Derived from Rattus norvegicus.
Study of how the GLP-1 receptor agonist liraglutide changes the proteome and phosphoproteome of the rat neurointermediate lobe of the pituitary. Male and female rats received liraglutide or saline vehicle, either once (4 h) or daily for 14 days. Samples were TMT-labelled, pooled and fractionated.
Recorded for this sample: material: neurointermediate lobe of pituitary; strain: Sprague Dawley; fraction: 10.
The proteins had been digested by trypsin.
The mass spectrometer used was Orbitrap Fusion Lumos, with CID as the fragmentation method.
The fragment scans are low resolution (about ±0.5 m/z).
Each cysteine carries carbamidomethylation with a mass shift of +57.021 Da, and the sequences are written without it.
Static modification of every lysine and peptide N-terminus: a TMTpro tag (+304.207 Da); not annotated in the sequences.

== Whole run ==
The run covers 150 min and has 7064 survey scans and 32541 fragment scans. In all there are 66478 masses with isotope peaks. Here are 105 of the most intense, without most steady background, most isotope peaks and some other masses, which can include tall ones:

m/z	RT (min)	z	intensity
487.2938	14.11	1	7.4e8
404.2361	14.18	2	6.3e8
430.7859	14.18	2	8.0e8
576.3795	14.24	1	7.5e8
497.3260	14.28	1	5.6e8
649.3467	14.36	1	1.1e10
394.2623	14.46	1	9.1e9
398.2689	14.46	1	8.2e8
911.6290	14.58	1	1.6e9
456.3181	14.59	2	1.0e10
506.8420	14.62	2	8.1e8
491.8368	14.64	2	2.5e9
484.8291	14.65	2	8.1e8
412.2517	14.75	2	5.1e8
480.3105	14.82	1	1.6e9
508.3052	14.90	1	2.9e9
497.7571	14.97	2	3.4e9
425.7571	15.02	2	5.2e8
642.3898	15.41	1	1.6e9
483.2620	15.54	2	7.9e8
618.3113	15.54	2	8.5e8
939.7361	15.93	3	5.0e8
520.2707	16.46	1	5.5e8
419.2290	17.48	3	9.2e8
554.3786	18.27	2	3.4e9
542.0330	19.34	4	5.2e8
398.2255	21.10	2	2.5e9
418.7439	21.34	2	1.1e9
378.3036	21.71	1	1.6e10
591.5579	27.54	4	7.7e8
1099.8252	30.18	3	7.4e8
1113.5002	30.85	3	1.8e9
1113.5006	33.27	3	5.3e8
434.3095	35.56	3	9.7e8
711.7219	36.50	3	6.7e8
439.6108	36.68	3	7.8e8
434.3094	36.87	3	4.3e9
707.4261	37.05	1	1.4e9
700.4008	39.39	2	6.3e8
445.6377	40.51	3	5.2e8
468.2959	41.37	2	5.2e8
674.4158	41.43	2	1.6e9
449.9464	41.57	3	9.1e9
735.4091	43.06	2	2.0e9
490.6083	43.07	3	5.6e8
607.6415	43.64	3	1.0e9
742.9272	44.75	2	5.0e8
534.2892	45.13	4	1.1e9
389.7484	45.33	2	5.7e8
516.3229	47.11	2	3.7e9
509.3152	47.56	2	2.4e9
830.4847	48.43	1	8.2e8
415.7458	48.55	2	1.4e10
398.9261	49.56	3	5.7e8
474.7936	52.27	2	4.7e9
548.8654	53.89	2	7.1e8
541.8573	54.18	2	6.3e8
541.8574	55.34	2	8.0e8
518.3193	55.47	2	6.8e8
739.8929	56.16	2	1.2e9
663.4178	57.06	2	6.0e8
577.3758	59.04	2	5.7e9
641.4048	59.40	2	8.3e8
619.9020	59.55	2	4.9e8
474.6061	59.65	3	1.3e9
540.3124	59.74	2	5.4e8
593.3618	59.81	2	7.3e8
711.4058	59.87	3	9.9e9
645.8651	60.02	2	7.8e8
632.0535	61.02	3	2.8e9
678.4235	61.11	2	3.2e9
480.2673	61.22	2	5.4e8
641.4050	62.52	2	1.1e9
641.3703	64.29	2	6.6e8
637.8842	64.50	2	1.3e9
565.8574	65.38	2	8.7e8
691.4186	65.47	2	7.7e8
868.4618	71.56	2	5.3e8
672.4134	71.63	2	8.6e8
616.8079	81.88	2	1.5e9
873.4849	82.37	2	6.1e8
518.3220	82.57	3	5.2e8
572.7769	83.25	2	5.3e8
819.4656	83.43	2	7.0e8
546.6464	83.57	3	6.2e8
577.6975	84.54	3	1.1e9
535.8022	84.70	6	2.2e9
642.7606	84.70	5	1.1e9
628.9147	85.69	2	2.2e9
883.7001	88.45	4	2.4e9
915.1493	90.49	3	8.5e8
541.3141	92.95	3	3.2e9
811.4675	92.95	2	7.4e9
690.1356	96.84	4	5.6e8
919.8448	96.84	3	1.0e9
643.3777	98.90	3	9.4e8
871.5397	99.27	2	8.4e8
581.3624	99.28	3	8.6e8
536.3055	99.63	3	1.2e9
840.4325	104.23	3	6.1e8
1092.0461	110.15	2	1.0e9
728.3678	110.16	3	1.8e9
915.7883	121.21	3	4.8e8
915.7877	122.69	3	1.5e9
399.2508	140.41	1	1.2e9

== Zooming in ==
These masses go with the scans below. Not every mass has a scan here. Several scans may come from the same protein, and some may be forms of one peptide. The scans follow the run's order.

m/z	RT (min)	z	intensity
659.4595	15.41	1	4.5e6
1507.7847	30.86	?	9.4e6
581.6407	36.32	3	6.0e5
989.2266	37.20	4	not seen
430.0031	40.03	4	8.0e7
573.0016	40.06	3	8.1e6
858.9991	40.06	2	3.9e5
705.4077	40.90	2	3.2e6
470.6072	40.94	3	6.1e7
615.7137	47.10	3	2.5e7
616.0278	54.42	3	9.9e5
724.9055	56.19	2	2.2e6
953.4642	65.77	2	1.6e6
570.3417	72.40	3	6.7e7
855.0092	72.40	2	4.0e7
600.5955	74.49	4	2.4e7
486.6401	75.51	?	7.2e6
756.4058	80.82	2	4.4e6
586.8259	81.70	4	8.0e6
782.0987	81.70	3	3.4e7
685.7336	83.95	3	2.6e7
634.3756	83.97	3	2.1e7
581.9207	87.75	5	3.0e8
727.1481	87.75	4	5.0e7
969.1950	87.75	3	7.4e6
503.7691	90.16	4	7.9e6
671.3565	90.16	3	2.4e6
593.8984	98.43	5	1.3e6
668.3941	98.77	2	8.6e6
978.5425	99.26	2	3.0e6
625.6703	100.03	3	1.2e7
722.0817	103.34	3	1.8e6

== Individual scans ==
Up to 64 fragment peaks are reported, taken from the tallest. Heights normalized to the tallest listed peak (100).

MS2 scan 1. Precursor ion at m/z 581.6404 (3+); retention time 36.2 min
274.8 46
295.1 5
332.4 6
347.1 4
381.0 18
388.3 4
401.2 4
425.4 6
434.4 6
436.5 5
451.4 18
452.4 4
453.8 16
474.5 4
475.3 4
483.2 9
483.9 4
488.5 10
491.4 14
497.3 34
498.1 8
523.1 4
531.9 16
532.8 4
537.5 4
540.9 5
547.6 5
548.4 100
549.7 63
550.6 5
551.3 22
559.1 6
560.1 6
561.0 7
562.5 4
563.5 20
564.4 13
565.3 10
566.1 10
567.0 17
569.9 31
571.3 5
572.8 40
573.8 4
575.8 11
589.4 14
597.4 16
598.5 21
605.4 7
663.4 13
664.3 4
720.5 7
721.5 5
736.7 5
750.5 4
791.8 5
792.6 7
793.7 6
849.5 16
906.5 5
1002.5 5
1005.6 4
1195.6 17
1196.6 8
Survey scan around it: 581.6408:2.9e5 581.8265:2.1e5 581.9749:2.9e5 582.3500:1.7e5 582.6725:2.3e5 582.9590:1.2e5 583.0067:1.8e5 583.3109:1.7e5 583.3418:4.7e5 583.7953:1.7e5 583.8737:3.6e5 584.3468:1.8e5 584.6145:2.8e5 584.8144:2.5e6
Marked peaks:
ion	m/z
y2^2	274.8
b5^2	425.4
y1-NH3	434.4
y1	451.4
y1 13C	452.4
b6^2	453.8
b7-H2O^2	488.5
b2	491.4
b7^2	497.3
b8-H2O^2	531.9
b8^2	540.9
y2	548.4
y8^2	569.9
precursor-H2O^3	575.8
b9-H2O^2	589.4
b9^2	598.5
b3	605.4
y3	663.4
y3 13C	664.3
b4	720.5
y4	750.5
b5	849.5
b6	906.5
y7-H2O	1005.6
b9	1195.6
b9 13C	1196.6
Likeliest peptide: SVNDEGSSDPK
Estimated confidence: high, 99%
Protein: Arginine-glutamic acid dipeptide repeats protein (Rere, Q62901)

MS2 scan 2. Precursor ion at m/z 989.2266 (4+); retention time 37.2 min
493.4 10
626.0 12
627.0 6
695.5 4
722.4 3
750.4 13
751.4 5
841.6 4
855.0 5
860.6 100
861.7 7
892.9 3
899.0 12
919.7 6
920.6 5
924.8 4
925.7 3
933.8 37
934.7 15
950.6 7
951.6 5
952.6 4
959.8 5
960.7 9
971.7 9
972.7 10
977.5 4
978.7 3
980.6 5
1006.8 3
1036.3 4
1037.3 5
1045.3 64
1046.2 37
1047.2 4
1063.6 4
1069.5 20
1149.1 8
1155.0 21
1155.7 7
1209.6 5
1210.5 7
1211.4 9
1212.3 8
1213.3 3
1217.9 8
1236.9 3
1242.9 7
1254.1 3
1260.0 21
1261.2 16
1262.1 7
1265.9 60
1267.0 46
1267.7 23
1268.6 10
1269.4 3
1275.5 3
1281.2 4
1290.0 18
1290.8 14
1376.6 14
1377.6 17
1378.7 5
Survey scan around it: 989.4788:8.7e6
Marked peaks:
ion	m/z
y13^2	626.0
b5	750.4
b5 13C	751.4
y18^2	855.0
b14^2	933.8
y10	950.6
y10 13C	951.6
b8	977.5
y22^2	1045.3
b21^2	1260.0
y24^2	1290.0
b12	1376.6
Likeliest peptide: GM(ox)PGSP(ox)GGP(ox)GNDGKP(ox)GPP(ox)GSQGESGRP(ox)GP(ox)PGPSGPR
Estimated confidence: very low, 15%
Not ruled out: GM(ox)PGSP(ox)GGP(ox)GNDGKP(ox)GP(ox)PGSQGESGRP(ox)GPP(ox)GPSGPR, very low, 10%; GMP(ox)GSP(ox)GGP(ox)GNDGKP(ox)GP(ox)PGSQGESGRP(ox)GP(ox)PGPSGPR, very low, 10%
Positional isomers that this scan does not fully resolve.
Protein: Collagen alpha-1(III) chain (Col3a1, P13941), if the peptide is right

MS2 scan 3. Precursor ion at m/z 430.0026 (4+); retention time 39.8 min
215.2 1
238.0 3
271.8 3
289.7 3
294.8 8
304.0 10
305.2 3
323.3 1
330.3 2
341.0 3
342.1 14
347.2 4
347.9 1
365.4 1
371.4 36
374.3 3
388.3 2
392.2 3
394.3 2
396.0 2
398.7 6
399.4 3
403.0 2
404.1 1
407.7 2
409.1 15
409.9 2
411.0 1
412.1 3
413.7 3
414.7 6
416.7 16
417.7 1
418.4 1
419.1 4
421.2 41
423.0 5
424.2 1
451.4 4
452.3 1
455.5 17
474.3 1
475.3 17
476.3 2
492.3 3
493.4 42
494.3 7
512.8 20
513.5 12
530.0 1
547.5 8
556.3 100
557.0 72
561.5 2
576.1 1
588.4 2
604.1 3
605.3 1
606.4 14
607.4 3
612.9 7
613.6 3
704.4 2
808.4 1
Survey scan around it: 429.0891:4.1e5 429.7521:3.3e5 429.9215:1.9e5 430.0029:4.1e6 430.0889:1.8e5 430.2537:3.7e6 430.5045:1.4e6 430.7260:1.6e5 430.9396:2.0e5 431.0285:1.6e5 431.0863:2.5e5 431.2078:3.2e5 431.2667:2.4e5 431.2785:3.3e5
Marked peaks:
ion	m/z
y5^3 or b3^2	304.0
y7^3	371.4
b1	392.2
y8^3	409.1
y1	451.4
y1 13C	452.3
y5^2	455.5
b2-H2O	475.3
b2-H2O 13C	476.3
b2	493.4
b2 13C	494.3
y6^2	512.8
y7^2	556.3
b3	606.4
b3 13C	607.4
y8^2	612.9
Likeliest peptide: STLSDLHAHK
Estimated confidence: high, 99%
Protein: Hemoglobin subunit alpha-1/2 (Hba1, P01946) (or a close relative)

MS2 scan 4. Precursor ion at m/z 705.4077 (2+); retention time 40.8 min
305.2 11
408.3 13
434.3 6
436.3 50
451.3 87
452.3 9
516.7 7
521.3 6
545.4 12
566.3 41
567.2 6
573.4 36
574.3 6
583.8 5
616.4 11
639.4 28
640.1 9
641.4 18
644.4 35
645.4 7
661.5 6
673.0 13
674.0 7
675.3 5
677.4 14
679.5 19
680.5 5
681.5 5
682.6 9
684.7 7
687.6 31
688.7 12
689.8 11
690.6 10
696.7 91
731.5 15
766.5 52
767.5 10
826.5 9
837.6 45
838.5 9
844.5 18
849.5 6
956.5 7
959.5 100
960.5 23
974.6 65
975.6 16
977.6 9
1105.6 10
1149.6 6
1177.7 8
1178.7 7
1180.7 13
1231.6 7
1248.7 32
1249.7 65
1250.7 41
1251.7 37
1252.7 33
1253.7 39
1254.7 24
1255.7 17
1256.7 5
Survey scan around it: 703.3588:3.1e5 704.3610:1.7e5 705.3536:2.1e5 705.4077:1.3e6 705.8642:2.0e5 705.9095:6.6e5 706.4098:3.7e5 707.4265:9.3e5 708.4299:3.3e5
Marked peaks:
ion	m/z
a1	408.3
y1-NH3	434.3
b1	436.3
y1	451.3
y1 13C	452.3
a2	545.4
y2	566.3
y2 13C	567.2
b2	573.4
b2 13C	574.3
a3	616.4
b3	644.4
b3 13C	645.4
y3-H2O	661.5
y3	679.5
y3 13C	680.5
precursor-H2O^2	696.7
b4	731.5
y4	766.5
y4 13C	767.5
b5-H2O	826.5
y5	837.6
y5 13C	838.5
b5	844.5
y6-H2O	956.5
b6	959.5
b6 13C	960.5
y6	974.6
y6 13C	975.6
Likeliest peptide: MHASLDK
Estimated confidence: high, 99%
Protein: Hemoglobin subunit alpha-1/2 (Hba1, P01946) (or a close relative)

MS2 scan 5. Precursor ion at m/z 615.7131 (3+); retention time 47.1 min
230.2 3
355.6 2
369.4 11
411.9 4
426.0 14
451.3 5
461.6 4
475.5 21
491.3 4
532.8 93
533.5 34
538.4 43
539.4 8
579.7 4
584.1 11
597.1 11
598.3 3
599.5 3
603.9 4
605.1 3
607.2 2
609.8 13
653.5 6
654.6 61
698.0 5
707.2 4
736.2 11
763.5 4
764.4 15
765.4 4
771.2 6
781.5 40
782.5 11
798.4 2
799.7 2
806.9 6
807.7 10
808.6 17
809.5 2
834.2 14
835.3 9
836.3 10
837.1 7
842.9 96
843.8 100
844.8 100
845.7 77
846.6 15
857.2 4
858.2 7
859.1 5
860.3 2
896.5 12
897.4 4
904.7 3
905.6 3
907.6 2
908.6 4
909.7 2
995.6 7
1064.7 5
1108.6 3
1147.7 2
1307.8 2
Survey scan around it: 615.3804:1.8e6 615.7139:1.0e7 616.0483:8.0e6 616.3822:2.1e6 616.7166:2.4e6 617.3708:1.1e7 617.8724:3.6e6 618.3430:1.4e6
Marked peaks:
ion	m/z
b1^2	369.4
b2^2	426.0
y1	451.3
b3^2	475.5
b4^2	532.8
y2	538.4
y2 13C	539.4
b5^2	597.1
precursor-H2O^3	609.8
y3	653.5
b6^2	654.6
b7^2	698.0
y4-H2O	763.5
y4-NH3	764.4
y4-NH3 13C	765.4
y4	781.5
y4 13C	782.5
y5	896.5
y5 13C	897.4
y6	995.6
b4	1064.7
y7	1108.6
b6	1307.8
Likeliest peptide: KIVDQN(deam)SK
Estimated confidence: high, 99%
Protein: Carboxypeptidase E (Cpe, P15087)

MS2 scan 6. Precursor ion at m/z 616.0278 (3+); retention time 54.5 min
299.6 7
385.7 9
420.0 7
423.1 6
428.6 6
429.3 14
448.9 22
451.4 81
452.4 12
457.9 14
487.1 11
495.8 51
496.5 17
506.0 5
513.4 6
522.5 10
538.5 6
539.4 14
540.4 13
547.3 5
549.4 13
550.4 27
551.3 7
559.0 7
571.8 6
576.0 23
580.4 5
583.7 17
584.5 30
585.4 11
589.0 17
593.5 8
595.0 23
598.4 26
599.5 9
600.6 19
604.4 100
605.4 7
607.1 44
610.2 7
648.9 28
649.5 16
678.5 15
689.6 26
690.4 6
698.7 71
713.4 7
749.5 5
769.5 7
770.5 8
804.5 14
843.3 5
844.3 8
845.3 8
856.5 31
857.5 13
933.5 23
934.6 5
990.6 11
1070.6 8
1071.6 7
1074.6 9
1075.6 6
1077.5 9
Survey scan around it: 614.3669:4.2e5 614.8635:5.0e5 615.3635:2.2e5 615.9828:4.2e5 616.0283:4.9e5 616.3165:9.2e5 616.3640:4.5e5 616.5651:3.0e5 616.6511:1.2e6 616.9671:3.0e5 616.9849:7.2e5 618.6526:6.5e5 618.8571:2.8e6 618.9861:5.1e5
Marked peaks:
ion	m/z
y1	451.4
y1 13C	452.4
y7^2	495.8
b7^2	506.0
y8^2	539.4
b8^2	549.4
y2	550.4
y2 13C	551.3
b9-H2O^2	576.0
b9^2	584.5
y9^2	589.0
precursor-H2O^3	610.2
b10^2	648.9
y3	678.5
b11-H2O^2	689.6
b11^2	698.7
y4	749.5
b4	769.5
b5	856.5
b5 13C	857.5
y7	990.6
y8	1077.5
Likeliest peptide: HIDVSPGSAQVK
Estimated confidence: high, 99%
Protein: Hemoglobin subunit alpha-1/2 (Hba1, P01946) (or a close relative)

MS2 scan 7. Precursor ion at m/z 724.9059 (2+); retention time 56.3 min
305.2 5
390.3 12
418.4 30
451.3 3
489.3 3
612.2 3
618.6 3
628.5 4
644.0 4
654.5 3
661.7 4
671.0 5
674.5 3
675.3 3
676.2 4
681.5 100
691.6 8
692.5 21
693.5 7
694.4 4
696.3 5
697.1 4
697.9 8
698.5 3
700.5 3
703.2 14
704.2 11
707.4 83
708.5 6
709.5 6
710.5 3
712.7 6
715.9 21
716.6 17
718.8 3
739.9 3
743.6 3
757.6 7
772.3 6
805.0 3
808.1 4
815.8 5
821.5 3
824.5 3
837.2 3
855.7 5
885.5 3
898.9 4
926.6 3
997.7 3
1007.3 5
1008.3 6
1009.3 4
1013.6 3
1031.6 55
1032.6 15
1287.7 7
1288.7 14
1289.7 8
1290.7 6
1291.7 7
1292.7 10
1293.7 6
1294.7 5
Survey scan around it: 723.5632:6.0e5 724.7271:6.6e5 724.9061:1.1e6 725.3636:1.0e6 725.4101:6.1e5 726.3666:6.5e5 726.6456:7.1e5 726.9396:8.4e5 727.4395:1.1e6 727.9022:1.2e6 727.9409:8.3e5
Marked peaks:
ion	m/z
a1	390.3
b1	418.4
y5-H2O	489.3
b3	628.5
y7-H2O	674.5
y7	692.5
y7 13C	693.5
precursor-H2O^2	715.9
b4	757.6
y8	821.5
b5	885.5
y10-H2O	1013.6
y10	1031.6
y10 13C	1032.6
Likeliest peptide: LPLEQGTGSSR
Estimated confidence: fairly high, 90%
Protein: Cadherin EGF LAG seven-pass G-type receptor 2 (Celsr2, Q9QYP2)

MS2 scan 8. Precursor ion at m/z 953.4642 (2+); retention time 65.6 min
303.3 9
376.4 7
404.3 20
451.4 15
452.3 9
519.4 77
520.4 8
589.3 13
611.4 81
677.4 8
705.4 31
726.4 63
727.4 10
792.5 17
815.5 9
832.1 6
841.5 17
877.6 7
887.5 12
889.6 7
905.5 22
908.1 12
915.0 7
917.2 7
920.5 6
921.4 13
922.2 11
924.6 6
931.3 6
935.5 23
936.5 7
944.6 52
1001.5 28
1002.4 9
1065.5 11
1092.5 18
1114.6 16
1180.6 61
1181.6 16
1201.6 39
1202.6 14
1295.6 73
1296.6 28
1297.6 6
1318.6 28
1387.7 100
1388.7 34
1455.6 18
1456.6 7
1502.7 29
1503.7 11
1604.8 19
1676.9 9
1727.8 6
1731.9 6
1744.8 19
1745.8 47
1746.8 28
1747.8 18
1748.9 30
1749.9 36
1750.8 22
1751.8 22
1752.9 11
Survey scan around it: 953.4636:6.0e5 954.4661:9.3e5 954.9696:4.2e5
Marked peaks:
ion	m/z
a1	376.4
b1	404.3
y1	451.4
b2	519.4
b2 13C	520.4
y2	611.4
a4	677.4
b4	705.4
y3	726.4
y3 13C	727.4
b5	792.5
y4	841.5
a6	877.6
b6-H2O	887.5
b6	905.5
precursor-H2O^2	944.6
y5	1001.5
y5 13C	1002.4
b7	1065.5
y6	1114.6
b8	1180.6
b8 13C	1181.6
y7	1201.6
y7 13C	1202.6
b9	1295.6
b9 13C	1296.6
y9	1387.7
y9 13C	1388.7
b10	1455.6
b10 13C	1456.6
y10	1502.7
y10 13C	1503.7
Likeliest peptide: VDGESLCDDCK
Estimated confidence: high, 99%
Protein: Sad1 and UNC84 domain containing 1 (Sun1, A0A8I6A5F2)

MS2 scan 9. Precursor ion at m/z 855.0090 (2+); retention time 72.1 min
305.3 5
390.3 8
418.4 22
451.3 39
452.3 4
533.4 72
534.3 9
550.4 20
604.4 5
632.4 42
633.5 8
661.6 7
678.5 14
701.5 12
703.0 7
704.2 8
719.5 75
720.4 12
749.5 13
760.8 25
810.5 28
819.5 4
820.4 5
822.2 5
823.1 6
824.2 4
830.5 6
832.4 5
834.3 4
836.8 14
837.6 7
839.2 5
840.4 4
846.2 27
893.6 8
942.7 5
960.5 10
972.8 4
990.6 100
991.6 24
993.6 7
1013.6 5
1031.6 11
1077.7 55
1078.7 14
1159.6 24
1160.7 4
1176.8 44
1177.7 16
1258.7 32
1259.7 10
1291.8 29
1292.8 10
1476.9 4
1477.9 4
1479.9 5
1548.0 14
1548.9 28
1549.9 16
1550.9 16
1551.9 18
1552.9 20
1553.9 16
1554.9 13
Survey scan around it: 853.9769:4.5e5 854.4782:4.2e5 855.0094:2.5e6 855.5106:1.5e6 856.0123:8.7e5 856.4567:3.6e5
Against scan 6, this peptide measures about 137.06 Da lighter. The peaks in common include that scan's y1, y2, y3, y4, y7 and y8. Shifted by that mass: scan 6's b4 to 632.4 (b3 here), b5 to 719.5 (b4 here).
Marked peaks:
ion	m/z
a1	390.3
b1	418.4
y1	451.3
y1 13C	452.3
b2	533.4
b2 13C	534.3
y2	550.4
a3	604.4
b3	632.4
b3 13C	633.5
y3-NH3	661.6
y3	678.5
b4-H2O	701.5
b4	719.5
b4 13C	720.4
y4	749.5
y5-NH3	819.5
y5	836.8
y5 13C	837.6
precursor-H2O^2	846.2
y6	893.6
b7	960.5
y7	990.6
y7 13C	991.6
b8-H2O	1013.6
b8	1031.6
y8	1077.7
y8 13C	1078.7
b9	1159.6
b9 13C	1160.7
y9	1176.8
y9 13C	1177.7
b10	1258.7
b10 13C	1259.7
y10	1291.8
y10 13C	1292.8
Likeliest peptide: IDVSPGSAQVK
Estimated confidence: high, 99%
Protein: Hemoglobin subunit alpha-1/2 (Hba1, P01946) (or a close relative)

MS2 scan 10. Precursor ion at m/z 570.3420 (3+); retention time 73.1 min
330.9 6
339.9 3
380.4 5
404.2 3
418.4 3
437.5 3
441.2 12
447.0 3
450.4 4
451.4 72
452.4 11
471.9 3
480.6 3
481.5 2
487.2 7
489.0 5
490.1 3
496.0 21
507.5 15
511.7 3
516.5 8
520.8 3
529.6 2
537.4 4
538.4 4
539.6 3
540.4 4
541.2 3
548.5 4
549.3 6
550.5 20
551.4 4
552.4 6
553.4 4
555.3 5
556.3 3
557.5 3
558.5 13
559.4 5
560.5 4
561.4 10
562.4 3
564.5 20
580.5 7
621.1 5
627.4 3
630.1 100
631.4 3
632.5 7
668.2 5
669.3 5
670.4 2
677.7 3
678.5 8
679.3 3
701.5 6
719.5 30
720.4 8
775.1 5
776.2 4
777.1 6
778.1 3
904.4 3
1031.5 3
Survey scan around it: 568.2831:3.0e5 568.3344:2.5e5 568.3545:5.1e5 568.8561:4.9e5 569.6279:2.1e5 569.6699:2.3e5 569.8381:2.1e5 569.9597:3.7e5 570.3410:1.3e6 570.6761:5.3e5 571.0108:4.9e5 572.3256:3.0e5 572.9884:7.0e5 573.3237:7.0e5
Same neutral mass as scan 9, in a different charge state. The peaks in common include scan 9's b1, b3, b4, y1, y2 and y3.
Marked peaks:
ion	m/z
b1	418.4
y1	451.4
y1 13C	452.4
y7^2	496.0
b8-H2O^2	507.5
b8^2	516.5
y2	550.5
y2 13C	551.4
precursor-H2O^3	564.5
b10^2	630.1
b3	632.5
y3	678.5
y3 13C	679.3
b4-H2O	701.5
b4	719.5
b4 13C	720.4
Likeliest peptide: IDVSPGSAQVK
Estimated confidence: high, 99%
Protein: Hemoglobin subunit alpha-1/2 (Hba1, P01946) (or a close relative)

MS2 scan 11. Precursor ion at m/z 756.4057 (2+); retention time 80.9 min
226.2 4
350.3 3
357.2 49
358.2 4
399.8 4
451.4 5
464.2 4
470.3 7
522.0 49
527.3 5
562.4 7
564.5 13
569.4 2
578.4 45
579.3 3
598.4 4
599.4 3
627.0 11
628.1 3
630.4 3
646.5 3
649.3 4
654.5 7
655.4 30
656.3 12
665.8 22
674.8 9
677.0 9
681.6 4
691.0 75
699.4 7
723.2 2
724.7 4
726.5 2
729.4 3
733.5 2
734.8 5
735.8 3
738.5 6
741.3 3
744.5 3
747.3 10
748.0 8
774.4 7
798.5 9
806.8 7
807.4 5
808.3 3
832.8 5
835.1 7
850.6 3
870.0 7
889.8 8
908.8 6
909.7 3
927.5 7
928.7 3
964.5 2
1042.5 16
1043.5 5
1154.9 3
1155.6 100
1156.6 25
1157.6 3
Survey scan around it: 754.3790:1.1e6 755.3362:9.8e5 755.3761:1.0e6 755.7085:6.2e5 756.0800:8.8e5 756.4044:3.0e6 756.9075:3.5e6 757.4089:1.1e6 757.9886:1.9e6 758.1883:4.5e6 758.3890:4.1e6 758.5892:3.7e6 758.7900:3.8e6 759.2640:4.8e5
Marked peaks:
ion	m/z
y4	357.2
y4 13C	358.2
y5	470.3
b7^2	522.0
b3	562.4
b8^2	578.4
b9^2	627.0
b10^2	655.4
b11^2	691.0
b4	699.4
precursor-H2O^2	747.3
b5	798.5
b6	927.5
b6 13C	928.7
b7	1042.5
b7 13C	1043.5
b8	1155.6
b8 13C	1156.6
Likeliest peptide: AADHVEDLPGAL
Estimated confidence: high, 99%
Protein: Hemoglobin subunit alpha-1/2 (Hba1, P01946) (or a close relative)

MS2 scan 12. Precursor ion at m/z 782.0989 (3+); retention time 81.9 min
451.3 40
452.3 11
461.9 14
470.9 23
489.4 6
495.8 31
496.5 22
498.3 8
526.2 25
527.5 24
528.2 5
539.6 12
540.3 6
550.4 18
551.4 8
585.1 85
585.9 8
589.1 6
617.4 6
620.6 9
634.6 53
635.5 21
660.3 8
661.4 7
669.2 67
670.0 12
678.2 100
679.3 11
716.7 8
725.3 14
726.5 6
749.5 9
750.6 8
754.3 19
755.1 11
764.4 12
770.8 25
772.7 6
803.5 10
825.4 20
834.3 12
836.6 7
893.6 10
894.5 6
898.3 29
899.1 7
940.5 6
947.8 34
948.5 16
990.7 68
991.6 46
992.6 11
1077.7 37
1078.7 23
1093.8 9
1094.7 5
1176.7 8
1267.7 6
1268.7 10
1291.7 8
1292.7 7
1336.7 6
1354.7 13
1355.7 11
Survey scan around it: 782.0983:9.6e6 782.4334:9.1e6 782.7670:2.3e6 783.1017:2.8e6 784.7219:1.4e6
Against scan 6, this peptide measures about 498.21 Da heavier. Shared peaks include that scan's y1, y2, y4, y7, y7^2, y8, y8^2 and y9^2. Moved by the same mass, divided by the ion's charge: that scan's b4 to 1267.7 (b8 here), b5 to 1354.7 (b9 here), b10^2 to 898.3 (b14^2 here), b11^2 to 947.8 (b15^2 here), y3 to 1176.7 (y9 here).
Marked peaks:
ion	m/z
y1	451.3
y1 13C	452.3
b5^2	470.9
y7^2	495.8
b6^2	527.5
y8^2	539.6
y2	550.4
y2 13C	551.4
b7^2	585.1
y9^2	589.1
b8^2	634.6
b9^2	678.2
y4	749.5
b4	803.5
b13^2	834.3
y5	836.6
y6	893.6
y6 13C	894.5
b14^2	898.3
b5	940.5
b15^2	947.8
y7	990.7
y7 13C	991.6
y8	1077.7
y8 13C	1078.7
y9	1176.7
b8	1267.7
y10	1291.7
y10 13C	1292.7
b9-H2O	1336.7
b9	1354.7
b9 13C	1355.7
Likeliest peptide: TYFSHIDVSPGSAQVK
Estimated confidence: high, 99%
Protein: Hemoglobin subunit alpha-1/2 (Hba1, P01946) (or a close relative)

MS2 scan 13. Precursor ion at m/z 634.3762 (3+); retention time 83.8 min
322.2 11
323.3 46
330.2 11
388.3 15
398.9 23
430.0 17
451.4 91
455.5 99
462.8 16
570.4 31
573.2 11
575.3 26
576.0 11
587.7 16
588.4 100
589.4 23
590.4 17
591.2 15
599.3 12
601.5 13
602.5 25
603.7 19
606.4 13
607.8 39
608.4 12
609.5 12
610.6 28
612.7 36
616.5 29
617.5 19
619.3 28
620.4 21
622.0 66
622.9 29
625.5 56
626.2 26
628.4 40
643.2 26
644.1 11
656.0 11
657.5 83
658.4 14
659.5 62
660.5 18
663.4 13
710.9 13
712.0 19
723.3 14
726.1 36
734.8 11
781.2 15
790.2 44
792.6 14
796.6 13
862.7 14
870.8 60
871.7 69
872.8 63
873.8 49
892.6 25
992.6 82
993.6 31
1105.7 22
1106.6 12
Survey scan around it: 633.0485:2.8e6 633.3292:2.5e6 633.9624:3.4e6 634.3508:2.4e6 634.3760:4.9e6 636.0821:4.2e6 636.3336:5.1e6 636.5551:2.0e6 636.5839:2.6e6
Marked peaks:
ion	m/z
y4^2	398.9
y1	451.4
y5^2	455.5
y2-H2O	570.4
y2	588.4
y2 13C	589.4
b9^2	622.0
precursor-H2O^3	628.4
b10^2	657.5
y3	659.5
y3 13C	660.5
y9^2	663.4
b11^2	726.1
y4	796.6
y5-NH3	892.6
b7	992.6
b7 13C	993.6
b8	1105.7
b8 13C	1106.6
Likeliest peptide: ALSTLSDLHAHK
Estimated confidence: high, 99%
Protein: Hemoglobin subunit alpha-1/2 (Hba1, P01946) (or a close relative)

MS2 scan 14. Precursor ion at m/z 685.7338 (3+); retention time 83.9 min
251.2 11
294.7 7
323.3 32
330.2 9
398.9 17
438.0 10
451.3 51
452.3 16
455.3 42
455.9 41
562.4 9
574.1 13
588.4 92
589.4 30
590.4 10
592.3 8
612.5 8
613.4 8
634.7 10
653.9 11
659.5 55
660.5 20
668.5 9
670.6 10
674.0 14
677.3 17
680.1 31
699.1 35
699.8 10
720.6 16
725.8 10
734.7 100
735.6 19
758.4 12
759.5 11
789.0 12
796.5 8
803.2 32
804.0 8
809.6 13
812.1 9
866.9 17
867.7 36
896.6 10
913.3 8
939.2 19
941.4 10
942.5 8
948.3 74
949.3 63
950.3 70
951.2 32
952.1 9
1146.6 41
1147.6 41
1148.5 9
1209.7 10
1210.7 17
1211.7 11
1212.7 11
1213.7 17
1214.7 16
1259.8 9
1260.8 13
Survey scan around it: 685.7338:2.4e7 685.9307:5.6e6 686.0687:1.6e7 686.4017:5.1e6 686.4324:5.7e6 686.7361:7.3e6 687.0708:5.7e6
Compared with scan 13, the neutral mass is about 154.07 Da heavier. The two peak together, so the shorter may have broken off the longer in the ion source. Recurring here: scan 13's y1, y2, y3, y4, y4^2 and y5^2. Moved by the same mass, divided by the ion's charge: that scan's b7 to 1146.6 (b9 here), b8 to 1259.8 (b10 here), b9^2 to 699.1 (b11^2 here), b10^2 to 734.7 (b12^2 here), b11^2 to 803.2 (b13^2 here).
Marked peaks:
ion	m/z
y2^2	294.7
y3^2	330.2
y4^2	398.9
y1	451.3
y1 13C	452.3
y5^2	455.3
b9^2	574.1
y2	588.4
y2 13C	589.4
y3	659.5
y3 13C	660.5
precursor-H2O^3	680.1
b11^2	699.1
b12^2	734.7
y4	796.5
b13^2	803.2
b9	1146.6
b10	1259.8
Likeliest peptide: PGALSTLSDLHAHK
Estimated confidence: medium, 80%
Protein: Hemoglobin subunit alpha-1/2 (Hba1, P01946) (or a close relative), if the peptide is right

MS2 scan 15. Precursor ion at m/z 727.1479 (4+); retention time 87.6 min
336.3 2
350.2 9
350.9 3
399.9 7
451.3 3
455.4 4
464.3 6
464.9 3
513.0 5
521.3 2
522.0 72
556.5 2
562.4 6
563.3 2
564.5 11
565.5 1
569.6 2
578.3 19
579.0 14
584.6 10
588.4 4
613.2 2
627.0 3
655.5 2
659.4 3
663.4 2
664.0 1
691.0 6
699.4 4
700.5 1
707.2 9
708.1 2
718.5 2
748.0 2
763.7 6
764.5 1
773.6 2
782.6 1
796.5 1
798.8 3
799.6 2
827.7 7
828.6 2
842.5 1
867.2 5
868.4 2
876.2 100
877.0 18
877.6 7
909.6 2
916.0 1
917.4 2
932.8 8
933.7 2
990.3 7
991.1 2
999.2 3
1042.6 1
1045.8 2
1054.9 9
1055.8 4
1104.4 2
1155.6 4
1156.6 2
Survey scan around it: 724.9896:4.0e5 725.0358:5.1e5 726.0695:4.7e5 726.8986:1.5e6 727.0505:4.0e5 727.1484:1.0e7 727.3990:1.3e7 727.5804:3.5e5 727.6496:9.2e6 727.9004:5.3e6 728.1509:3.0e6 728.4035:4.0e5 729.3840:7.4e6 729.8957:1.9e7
Compared with scan 13, the neutral mass is about 1004.46 Da heavier. The peaks in common include scan 13's y1, y2, y3 and y9^2.
Marked peaks:
ion	m/z
b4^2	350.2
b5^2	399.9
y1	451.3
b6^2	464.3
b7^2	522.0
b3	562.4
b3 13C	563.3
b8^2	578.3
y14^3	584.6
y2	588.4
b9^2	627.0
y3	659.4
y9^2	663.4
b11^2	691.0
b4	699.4
b4 13C	700.5
y10^2	707.2
y11^2	763.7
y13^2	827.7
y14^2	876.2
b17^2	999.2
y17^2	1054.9
b8	1155.6
b8 13C	1156.6
Likeliest peptide: AADHVEDLPGALSTLSDLHAHK
Estimated confidence: high, 99%
Protein: Hemoglobin subunit alpha-1/2 (Hba1, P01946) (or a close relative)

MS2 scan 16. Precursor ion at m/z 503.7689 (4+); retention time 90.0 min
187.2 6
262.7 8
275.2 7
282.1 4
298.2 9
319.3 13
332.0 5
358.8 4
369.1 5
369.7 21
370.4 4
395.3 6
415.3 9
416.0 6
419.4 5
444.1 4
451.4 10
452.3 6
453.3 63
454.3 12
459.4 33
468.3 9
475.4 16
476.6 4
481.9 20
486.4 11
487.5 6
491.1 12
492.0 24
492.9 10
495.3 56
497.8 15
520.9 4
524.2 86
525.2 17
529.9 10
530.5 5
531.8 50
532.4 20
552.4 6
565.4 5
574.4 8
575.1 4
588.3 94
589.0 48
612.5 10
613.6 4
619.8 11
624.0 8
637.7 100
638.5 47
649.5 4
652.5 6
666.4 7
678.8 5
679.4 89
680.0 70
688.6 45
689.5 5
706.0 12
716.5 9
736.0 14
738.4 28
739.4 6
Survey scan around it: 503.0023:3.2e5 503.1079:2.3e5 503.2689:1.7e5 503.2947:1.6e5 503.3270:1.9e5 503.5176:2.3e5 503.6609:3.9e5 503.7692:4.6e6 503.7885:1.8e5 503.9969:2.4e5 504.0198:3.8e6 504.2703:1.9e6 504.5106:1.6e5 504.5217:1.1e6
Marked peaks:
ion	m/z
y2-H2O	275.2
y5^2	319.3
y6^2	369.7
y7^2	419.4
y3	453.3
y3 13C	454.3
b5^2	475.4
y4	524.2
y4 13C	525.2
y9^2	532.4
b2	565.4
b7^2	588.3
y10^2	612.5
b8^2 or y5	637.7
b3	652.5
b9^2	688.6
b10-H2O^2	736.0
y6	738.4
y6 13C	739.4
Likeliest peptide: FLSHCLLVTLACHH
Estimated confidence: high, 99%
Protein: Hemoglobin subunit alpha-1/2 (Hba1, P01946) (or a close relative)

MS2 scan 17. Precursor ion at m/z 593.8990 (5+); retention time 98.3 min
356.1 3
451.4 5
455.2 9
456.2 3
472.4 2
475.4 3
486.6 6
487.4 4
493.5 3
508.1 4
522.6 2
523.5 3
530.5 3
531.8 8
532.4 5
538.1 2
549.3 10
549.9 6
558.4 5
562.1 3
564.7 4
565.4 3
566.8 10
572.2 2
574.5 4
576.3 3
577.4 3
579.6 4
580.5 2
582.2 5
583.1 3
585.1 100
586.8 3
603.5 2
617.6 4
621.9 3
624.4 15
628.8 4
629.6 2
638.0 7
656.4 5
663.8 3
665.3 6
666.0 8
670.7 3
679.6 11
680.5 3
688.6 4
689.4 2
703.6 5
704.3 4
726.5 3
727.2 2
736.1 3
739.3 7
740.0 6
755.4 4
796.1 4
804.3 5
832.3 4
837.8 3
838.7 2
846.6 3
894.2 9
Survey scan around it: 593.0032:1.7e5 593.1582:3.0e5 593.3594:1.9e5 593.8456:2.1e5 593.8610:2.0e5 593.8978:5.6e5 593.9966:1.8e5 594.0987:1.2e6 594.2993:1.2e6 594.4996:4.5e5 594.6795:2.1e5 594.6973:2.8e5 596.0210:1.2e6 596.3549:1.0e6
Marked peaks:
ion	m/z
y4	455.2
y4 13C	456.2
b9-H2O^2	679.6
b21^3	894.2
Likeliest peptide: FLSHCLLVTLACHHPGDFTPAMH
Estimated confidence: high, 98%
Protein: Hemoglobin subunit alpha-1/2 (Hba1, P01946) (or a close relative)

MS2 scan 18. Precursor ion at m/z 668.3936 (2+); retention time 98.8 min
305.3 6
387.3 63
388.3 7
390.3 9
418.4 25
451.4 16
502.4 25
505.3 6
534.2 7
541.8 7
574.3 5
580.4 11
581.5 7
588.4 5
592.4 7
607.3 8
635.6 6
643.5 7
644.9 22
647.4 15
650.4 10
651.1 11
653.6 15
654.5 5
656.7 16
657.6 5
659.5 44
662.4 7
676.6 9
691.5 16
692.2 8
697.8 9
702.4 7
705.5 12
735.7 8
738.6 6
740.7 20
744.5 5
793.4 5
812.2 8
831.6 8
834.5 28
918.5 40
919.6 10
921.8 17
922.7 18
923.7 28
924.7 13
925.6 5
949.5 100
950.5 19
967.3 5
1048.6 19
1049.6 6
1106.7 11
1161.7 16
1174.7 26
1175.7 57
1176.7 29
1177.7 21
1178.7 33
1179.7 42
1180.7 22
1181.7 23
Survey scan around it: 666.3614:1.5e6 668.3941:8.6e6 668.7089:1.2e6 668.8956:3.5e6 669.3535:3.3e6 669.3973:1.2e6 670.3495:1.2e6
Marked peaks:
ion	m/z
y3	387.3
y3 13C	388.3
a1	390.3
b1	418.4
y4	502.4
b2	505.3
b3-H2O	574.3
b3	592.4
precursor-H2O^2	659.5
b4	705.5
y6	744.5
y7	831.6
b5	834.5
y8	918.5
y8 13C	919.6
b6	949.5
b6 13C	950.5
b7	1048.6
b7 13C	1049.6
b8	1161.7
Likeliest peptide: LSSLEDVLR
Estimated confidence: high, 99%
Protein: Sad1 and UNC84 domain containing 1 (Sun1, A0A8I6A5F2)

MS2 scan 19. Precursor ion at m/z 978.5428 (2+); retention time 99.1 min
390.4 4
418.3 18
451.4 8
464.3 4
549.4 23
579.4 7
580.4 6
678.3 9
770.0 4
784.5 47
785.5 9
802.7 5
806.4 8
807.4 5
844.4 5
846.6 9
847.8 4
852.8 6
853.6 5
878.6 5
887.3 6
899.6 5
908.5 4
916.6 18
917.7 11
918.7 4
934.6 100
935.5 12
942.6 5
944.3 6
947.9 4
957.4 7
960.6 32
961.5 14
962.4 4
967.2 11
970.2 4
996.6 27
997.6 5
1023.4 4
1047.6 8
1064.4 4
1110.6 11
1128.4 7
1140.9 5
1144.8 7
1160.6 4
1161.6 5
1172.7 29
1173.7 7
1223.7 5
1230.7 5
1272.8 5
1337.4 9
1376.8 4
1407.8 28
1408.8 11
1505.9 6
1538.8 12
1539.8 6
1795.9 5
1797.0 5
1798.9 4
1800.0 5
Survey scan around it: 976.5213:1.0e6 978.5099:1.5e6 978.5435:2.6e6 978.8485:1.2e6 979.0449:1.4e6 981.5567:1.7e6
Marked peaks:
ion	m/z
a1	390.4
b1	418.3
y1	451.4
b2	549.4
y2	580.4
y11^2	770.0
y4	784.5
y4 13C	785.5
b5	846.6
b5 13C	847.8
y5	899.6
b6-H2O	942.6
b6	960.6
b6 13C	961.5
y6	996.6
y6 13C	997.6
y7	1110.6
b8	1172.7
b8 13C	1173.7
y8	1223.7
b10	1376.8
y10	1407.8
y10 13C	1408.8
b11	1505.9
y11	1538.8
y11 13C	1539.8
Likeliest peptide: IMPSLNPDGFEK
Estimated confidence: high, 99%
Protein: Carboxypeptidase E (Cpe, P15087)

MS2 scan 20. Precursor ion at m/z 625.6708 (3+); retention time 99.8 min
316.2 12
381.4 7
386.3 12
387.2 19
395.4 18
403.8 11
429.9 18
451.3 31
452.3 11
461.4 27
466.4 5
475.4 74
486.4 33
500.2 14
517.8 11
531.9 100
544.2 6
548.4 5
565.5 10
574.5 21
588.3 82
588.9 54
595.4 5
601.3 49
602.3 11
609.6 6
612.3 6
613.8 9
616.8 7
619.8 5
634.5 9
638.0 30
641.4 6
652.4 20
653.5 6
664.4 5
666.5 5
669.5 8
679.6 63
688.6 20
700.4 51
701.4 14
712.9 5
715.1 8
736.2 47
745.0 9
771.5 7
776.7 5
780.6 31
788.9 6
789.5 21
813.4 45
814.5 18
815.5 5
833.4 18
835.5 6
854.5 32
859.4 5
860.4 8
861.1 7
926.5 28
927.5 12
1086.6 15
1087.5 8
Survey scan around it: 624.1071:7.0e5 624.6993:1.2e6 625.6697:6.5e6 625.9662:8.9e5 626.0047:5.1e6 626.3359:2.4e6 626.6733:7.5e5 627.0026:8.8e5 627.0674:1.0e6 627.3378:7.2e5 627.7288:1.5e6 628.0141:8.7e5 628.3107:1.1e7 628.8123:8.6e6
Compared with scan 16, the neutral mass is about 137.06 Da lighter. The peaks in common include that scan's b2, b3, b7^2 and b9^2. Moved by the same mass: that scan's y3 to 316.2 (y2 here), y4 to 387.2 (y3 here), y6 to 601.3 (y5 here).
Marked peaks:
ion	m/z
y2	316.2
y3	387.2
b4^2	395.4
b5^2 or y12^3	475.4
y4	500.2
b6^2	531.9
b2	565.5
b7^2	588.3
y5	601.3
y5 13C	602.3
y10^2	612.3
b3-H2O	634.5
b8^2	638.0
b3	652.4
b3 13C	653.5
b9-H2O^2	679.6
b9^2	688.6
y6	700.4
y6 13C	701.4
b10-H2O^2	736.2
b10^2	745.0
b11^2	780.6
b4	789.5
y7	813.4
y7 13C	814.5
b12^2	860.4
y8	926.5
y8 13C	927.5
y9	1086.6
y9 13C	1087.5
Likeliest peptide: FLSHCLLVTLACH
Estimated confidence: high, 99%
Protein: Hemoglobin subunit alpha-1/2 (Hba1, P01946) (or a close relative)

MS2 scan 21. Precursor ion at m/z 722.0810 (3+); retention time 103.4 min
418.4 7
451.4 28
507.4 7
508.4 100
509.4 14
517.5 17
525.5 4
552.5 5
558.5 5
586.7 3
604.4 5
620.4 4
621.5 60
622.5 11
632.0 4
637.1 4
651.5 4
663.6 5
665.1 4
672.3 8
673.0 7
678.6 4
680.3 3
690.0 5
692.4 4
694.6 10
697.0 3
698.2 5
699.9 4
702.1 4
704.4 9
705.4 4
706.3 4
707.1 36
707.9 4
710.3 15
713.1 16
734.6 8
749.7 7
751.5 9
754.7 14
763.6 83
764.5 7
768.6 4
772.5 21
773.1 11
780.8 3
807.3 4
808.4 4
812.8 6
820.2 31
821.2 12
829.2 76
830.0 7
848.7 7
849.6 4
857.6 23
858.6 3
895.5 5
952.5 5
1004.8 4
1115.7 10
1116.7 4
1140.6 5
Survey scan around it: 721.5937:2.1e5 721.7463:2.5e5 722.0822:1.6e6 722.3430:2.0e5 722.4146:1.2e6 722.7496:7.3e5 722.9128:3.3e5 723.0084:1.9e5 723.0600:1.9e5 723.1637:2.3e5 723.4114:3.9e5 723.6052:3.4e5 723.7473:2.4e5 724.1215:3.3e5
Marked peaks:
ion	m/z
b1	418.4
y1	451.4
y2	508.4
y2 13C	509.4
b2	517.5
y8^2	525.5
b8^2	558.5
y3	621.5
y3 13C	622.5
b12-H2O^2 or y12^2	707.1
y4	734.6
b4	751.5
b13-H2O^2	763.6
b14-H2O^2	820.2
b14^2	829.2
b15^2	857.6
b6	895.5
b8	1115.7
b8 13C	1116.7
Likeliest peptide: IVSFGSGYGGNSLLGK
Estimated confidence: high, 99%
Protein: Phosphoenolpyruvate carboxykinase [GTP], mitochondrial (Pck2, F1LQJ7)

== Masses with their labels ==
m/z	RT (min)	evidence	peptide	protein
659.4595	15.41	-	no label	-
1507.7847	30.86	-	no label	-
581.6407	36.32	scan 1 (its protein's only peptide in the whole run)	SVNDEGSSDPK	Rere (rests on one peptide)
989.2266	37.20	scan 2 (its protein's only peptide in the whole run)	GM(ox)PGSP(ox)GGP(ox)GNDGKP(ox)GPP(ox)GSQGESGRP(ox)GP(ox)PGPSGPR (only a guess)	Col3a1, if the peptide is right (rests on one peptide)
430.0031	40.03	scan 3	STLSDLHAHK	Hba1 (or a close relative)
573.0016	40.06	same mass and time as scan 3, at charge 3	STLSDLHAHK	Hba1 (or a close relative)
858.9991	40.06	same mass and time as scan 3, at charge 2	STLSDLHAHK	Hba1 (or a close relative)
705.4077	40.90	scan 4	MHASLDK	Hba1 (or a close relative)
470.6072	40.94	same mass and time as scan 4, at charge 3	MHASLDK	Hba1 (or a close relative)
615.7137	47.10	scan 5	KIVDQN(deam)SK	Cpe
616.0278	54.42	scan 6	HIDVSPGSAQVK	Hba1 (or a close relative)
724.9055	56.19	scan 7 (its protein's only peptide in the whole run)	LPLEQGTGSSR	Celsr2 (rests on one peptide)
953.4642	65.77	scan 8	VDGESLCDDCK	Sun1
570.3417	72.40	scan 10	IDVSPGSAQVK	Hba1 (or a close relative)
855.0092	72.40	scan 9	IDVSPGSAQVK	Hba1 (or a close relative)
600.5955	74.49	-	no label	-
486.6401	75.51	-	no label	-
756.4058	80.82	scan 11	AADHVEDLPGAL	Hba1 (or a close relative)
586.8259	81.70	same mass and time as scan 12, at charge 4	TYFSHIDVSPGSAQVK	Hba1 (or a close relative)
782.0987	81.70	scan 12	TYFSHIDVSPGSAQVK	Hba1 (or a close relative)
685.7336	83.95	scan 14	PGALSTLSDLHAHK (uncertain)	Hba1 (or a close relative), if the peptide is right
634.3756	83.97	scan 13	ALSTLSDLHAHK	Hba1 (or a close relative)
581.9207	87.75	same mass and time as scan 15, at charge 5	AADHVEDLPGALSTLSDLHAHK	Hba1 (or a close relative)
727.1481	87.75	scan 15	AADHVEDLPGALSTLSDLHAHK	Hba1 (or a close relative)
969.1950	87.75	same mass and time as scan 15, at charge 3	AADHVEDLPGALSTLSDLHAHK	Hba1 (or a close relative)
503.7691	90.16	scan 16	FLSHCLLVTLACHH	Hba1 (or a close relative)
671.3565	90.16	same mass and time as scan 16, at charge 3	FLSHCLLVTLACHH	Hba1 (or a close relative)
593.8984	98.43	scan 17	FLSHCLLVTLACHHPGDFTPAMH	Hba1 (or a close relative)
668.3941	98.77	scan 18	LSSLEDVLR	Sun1
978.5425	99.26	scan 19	IMPSLNPDGFEK	Cpe
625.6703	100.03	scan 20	FLSHCLLVTLACH	Hba1 (or a close relative)
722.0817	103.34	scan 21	IVSFGSGYGGNSLLGK	Pck2

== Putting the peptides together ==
- Scans 3, 4, 6, 9, 10, 11, 12, 13, 15, 16, 17 and 20: 11 peptides of Hemoglobin subunit alpha-1/2 (Hba1, P01946). These scans cover residues 42-57, 70-91 and 101-128 of its 142 residues. Scan 14 may belong here too.
- Scans 5 and 19: 2 peptides of Carboxypeptidase E (Cpe, P15087). These scans cover residues 153-164 and 217-224 of its 476 residues.
- Scans 8 and 18: 2 peptides of Sad1 and UNC84 domain containing 1 (Sun1, A0A8I6A5F2). These scans cover residues 332-342 and 601-609 of its 944 residues.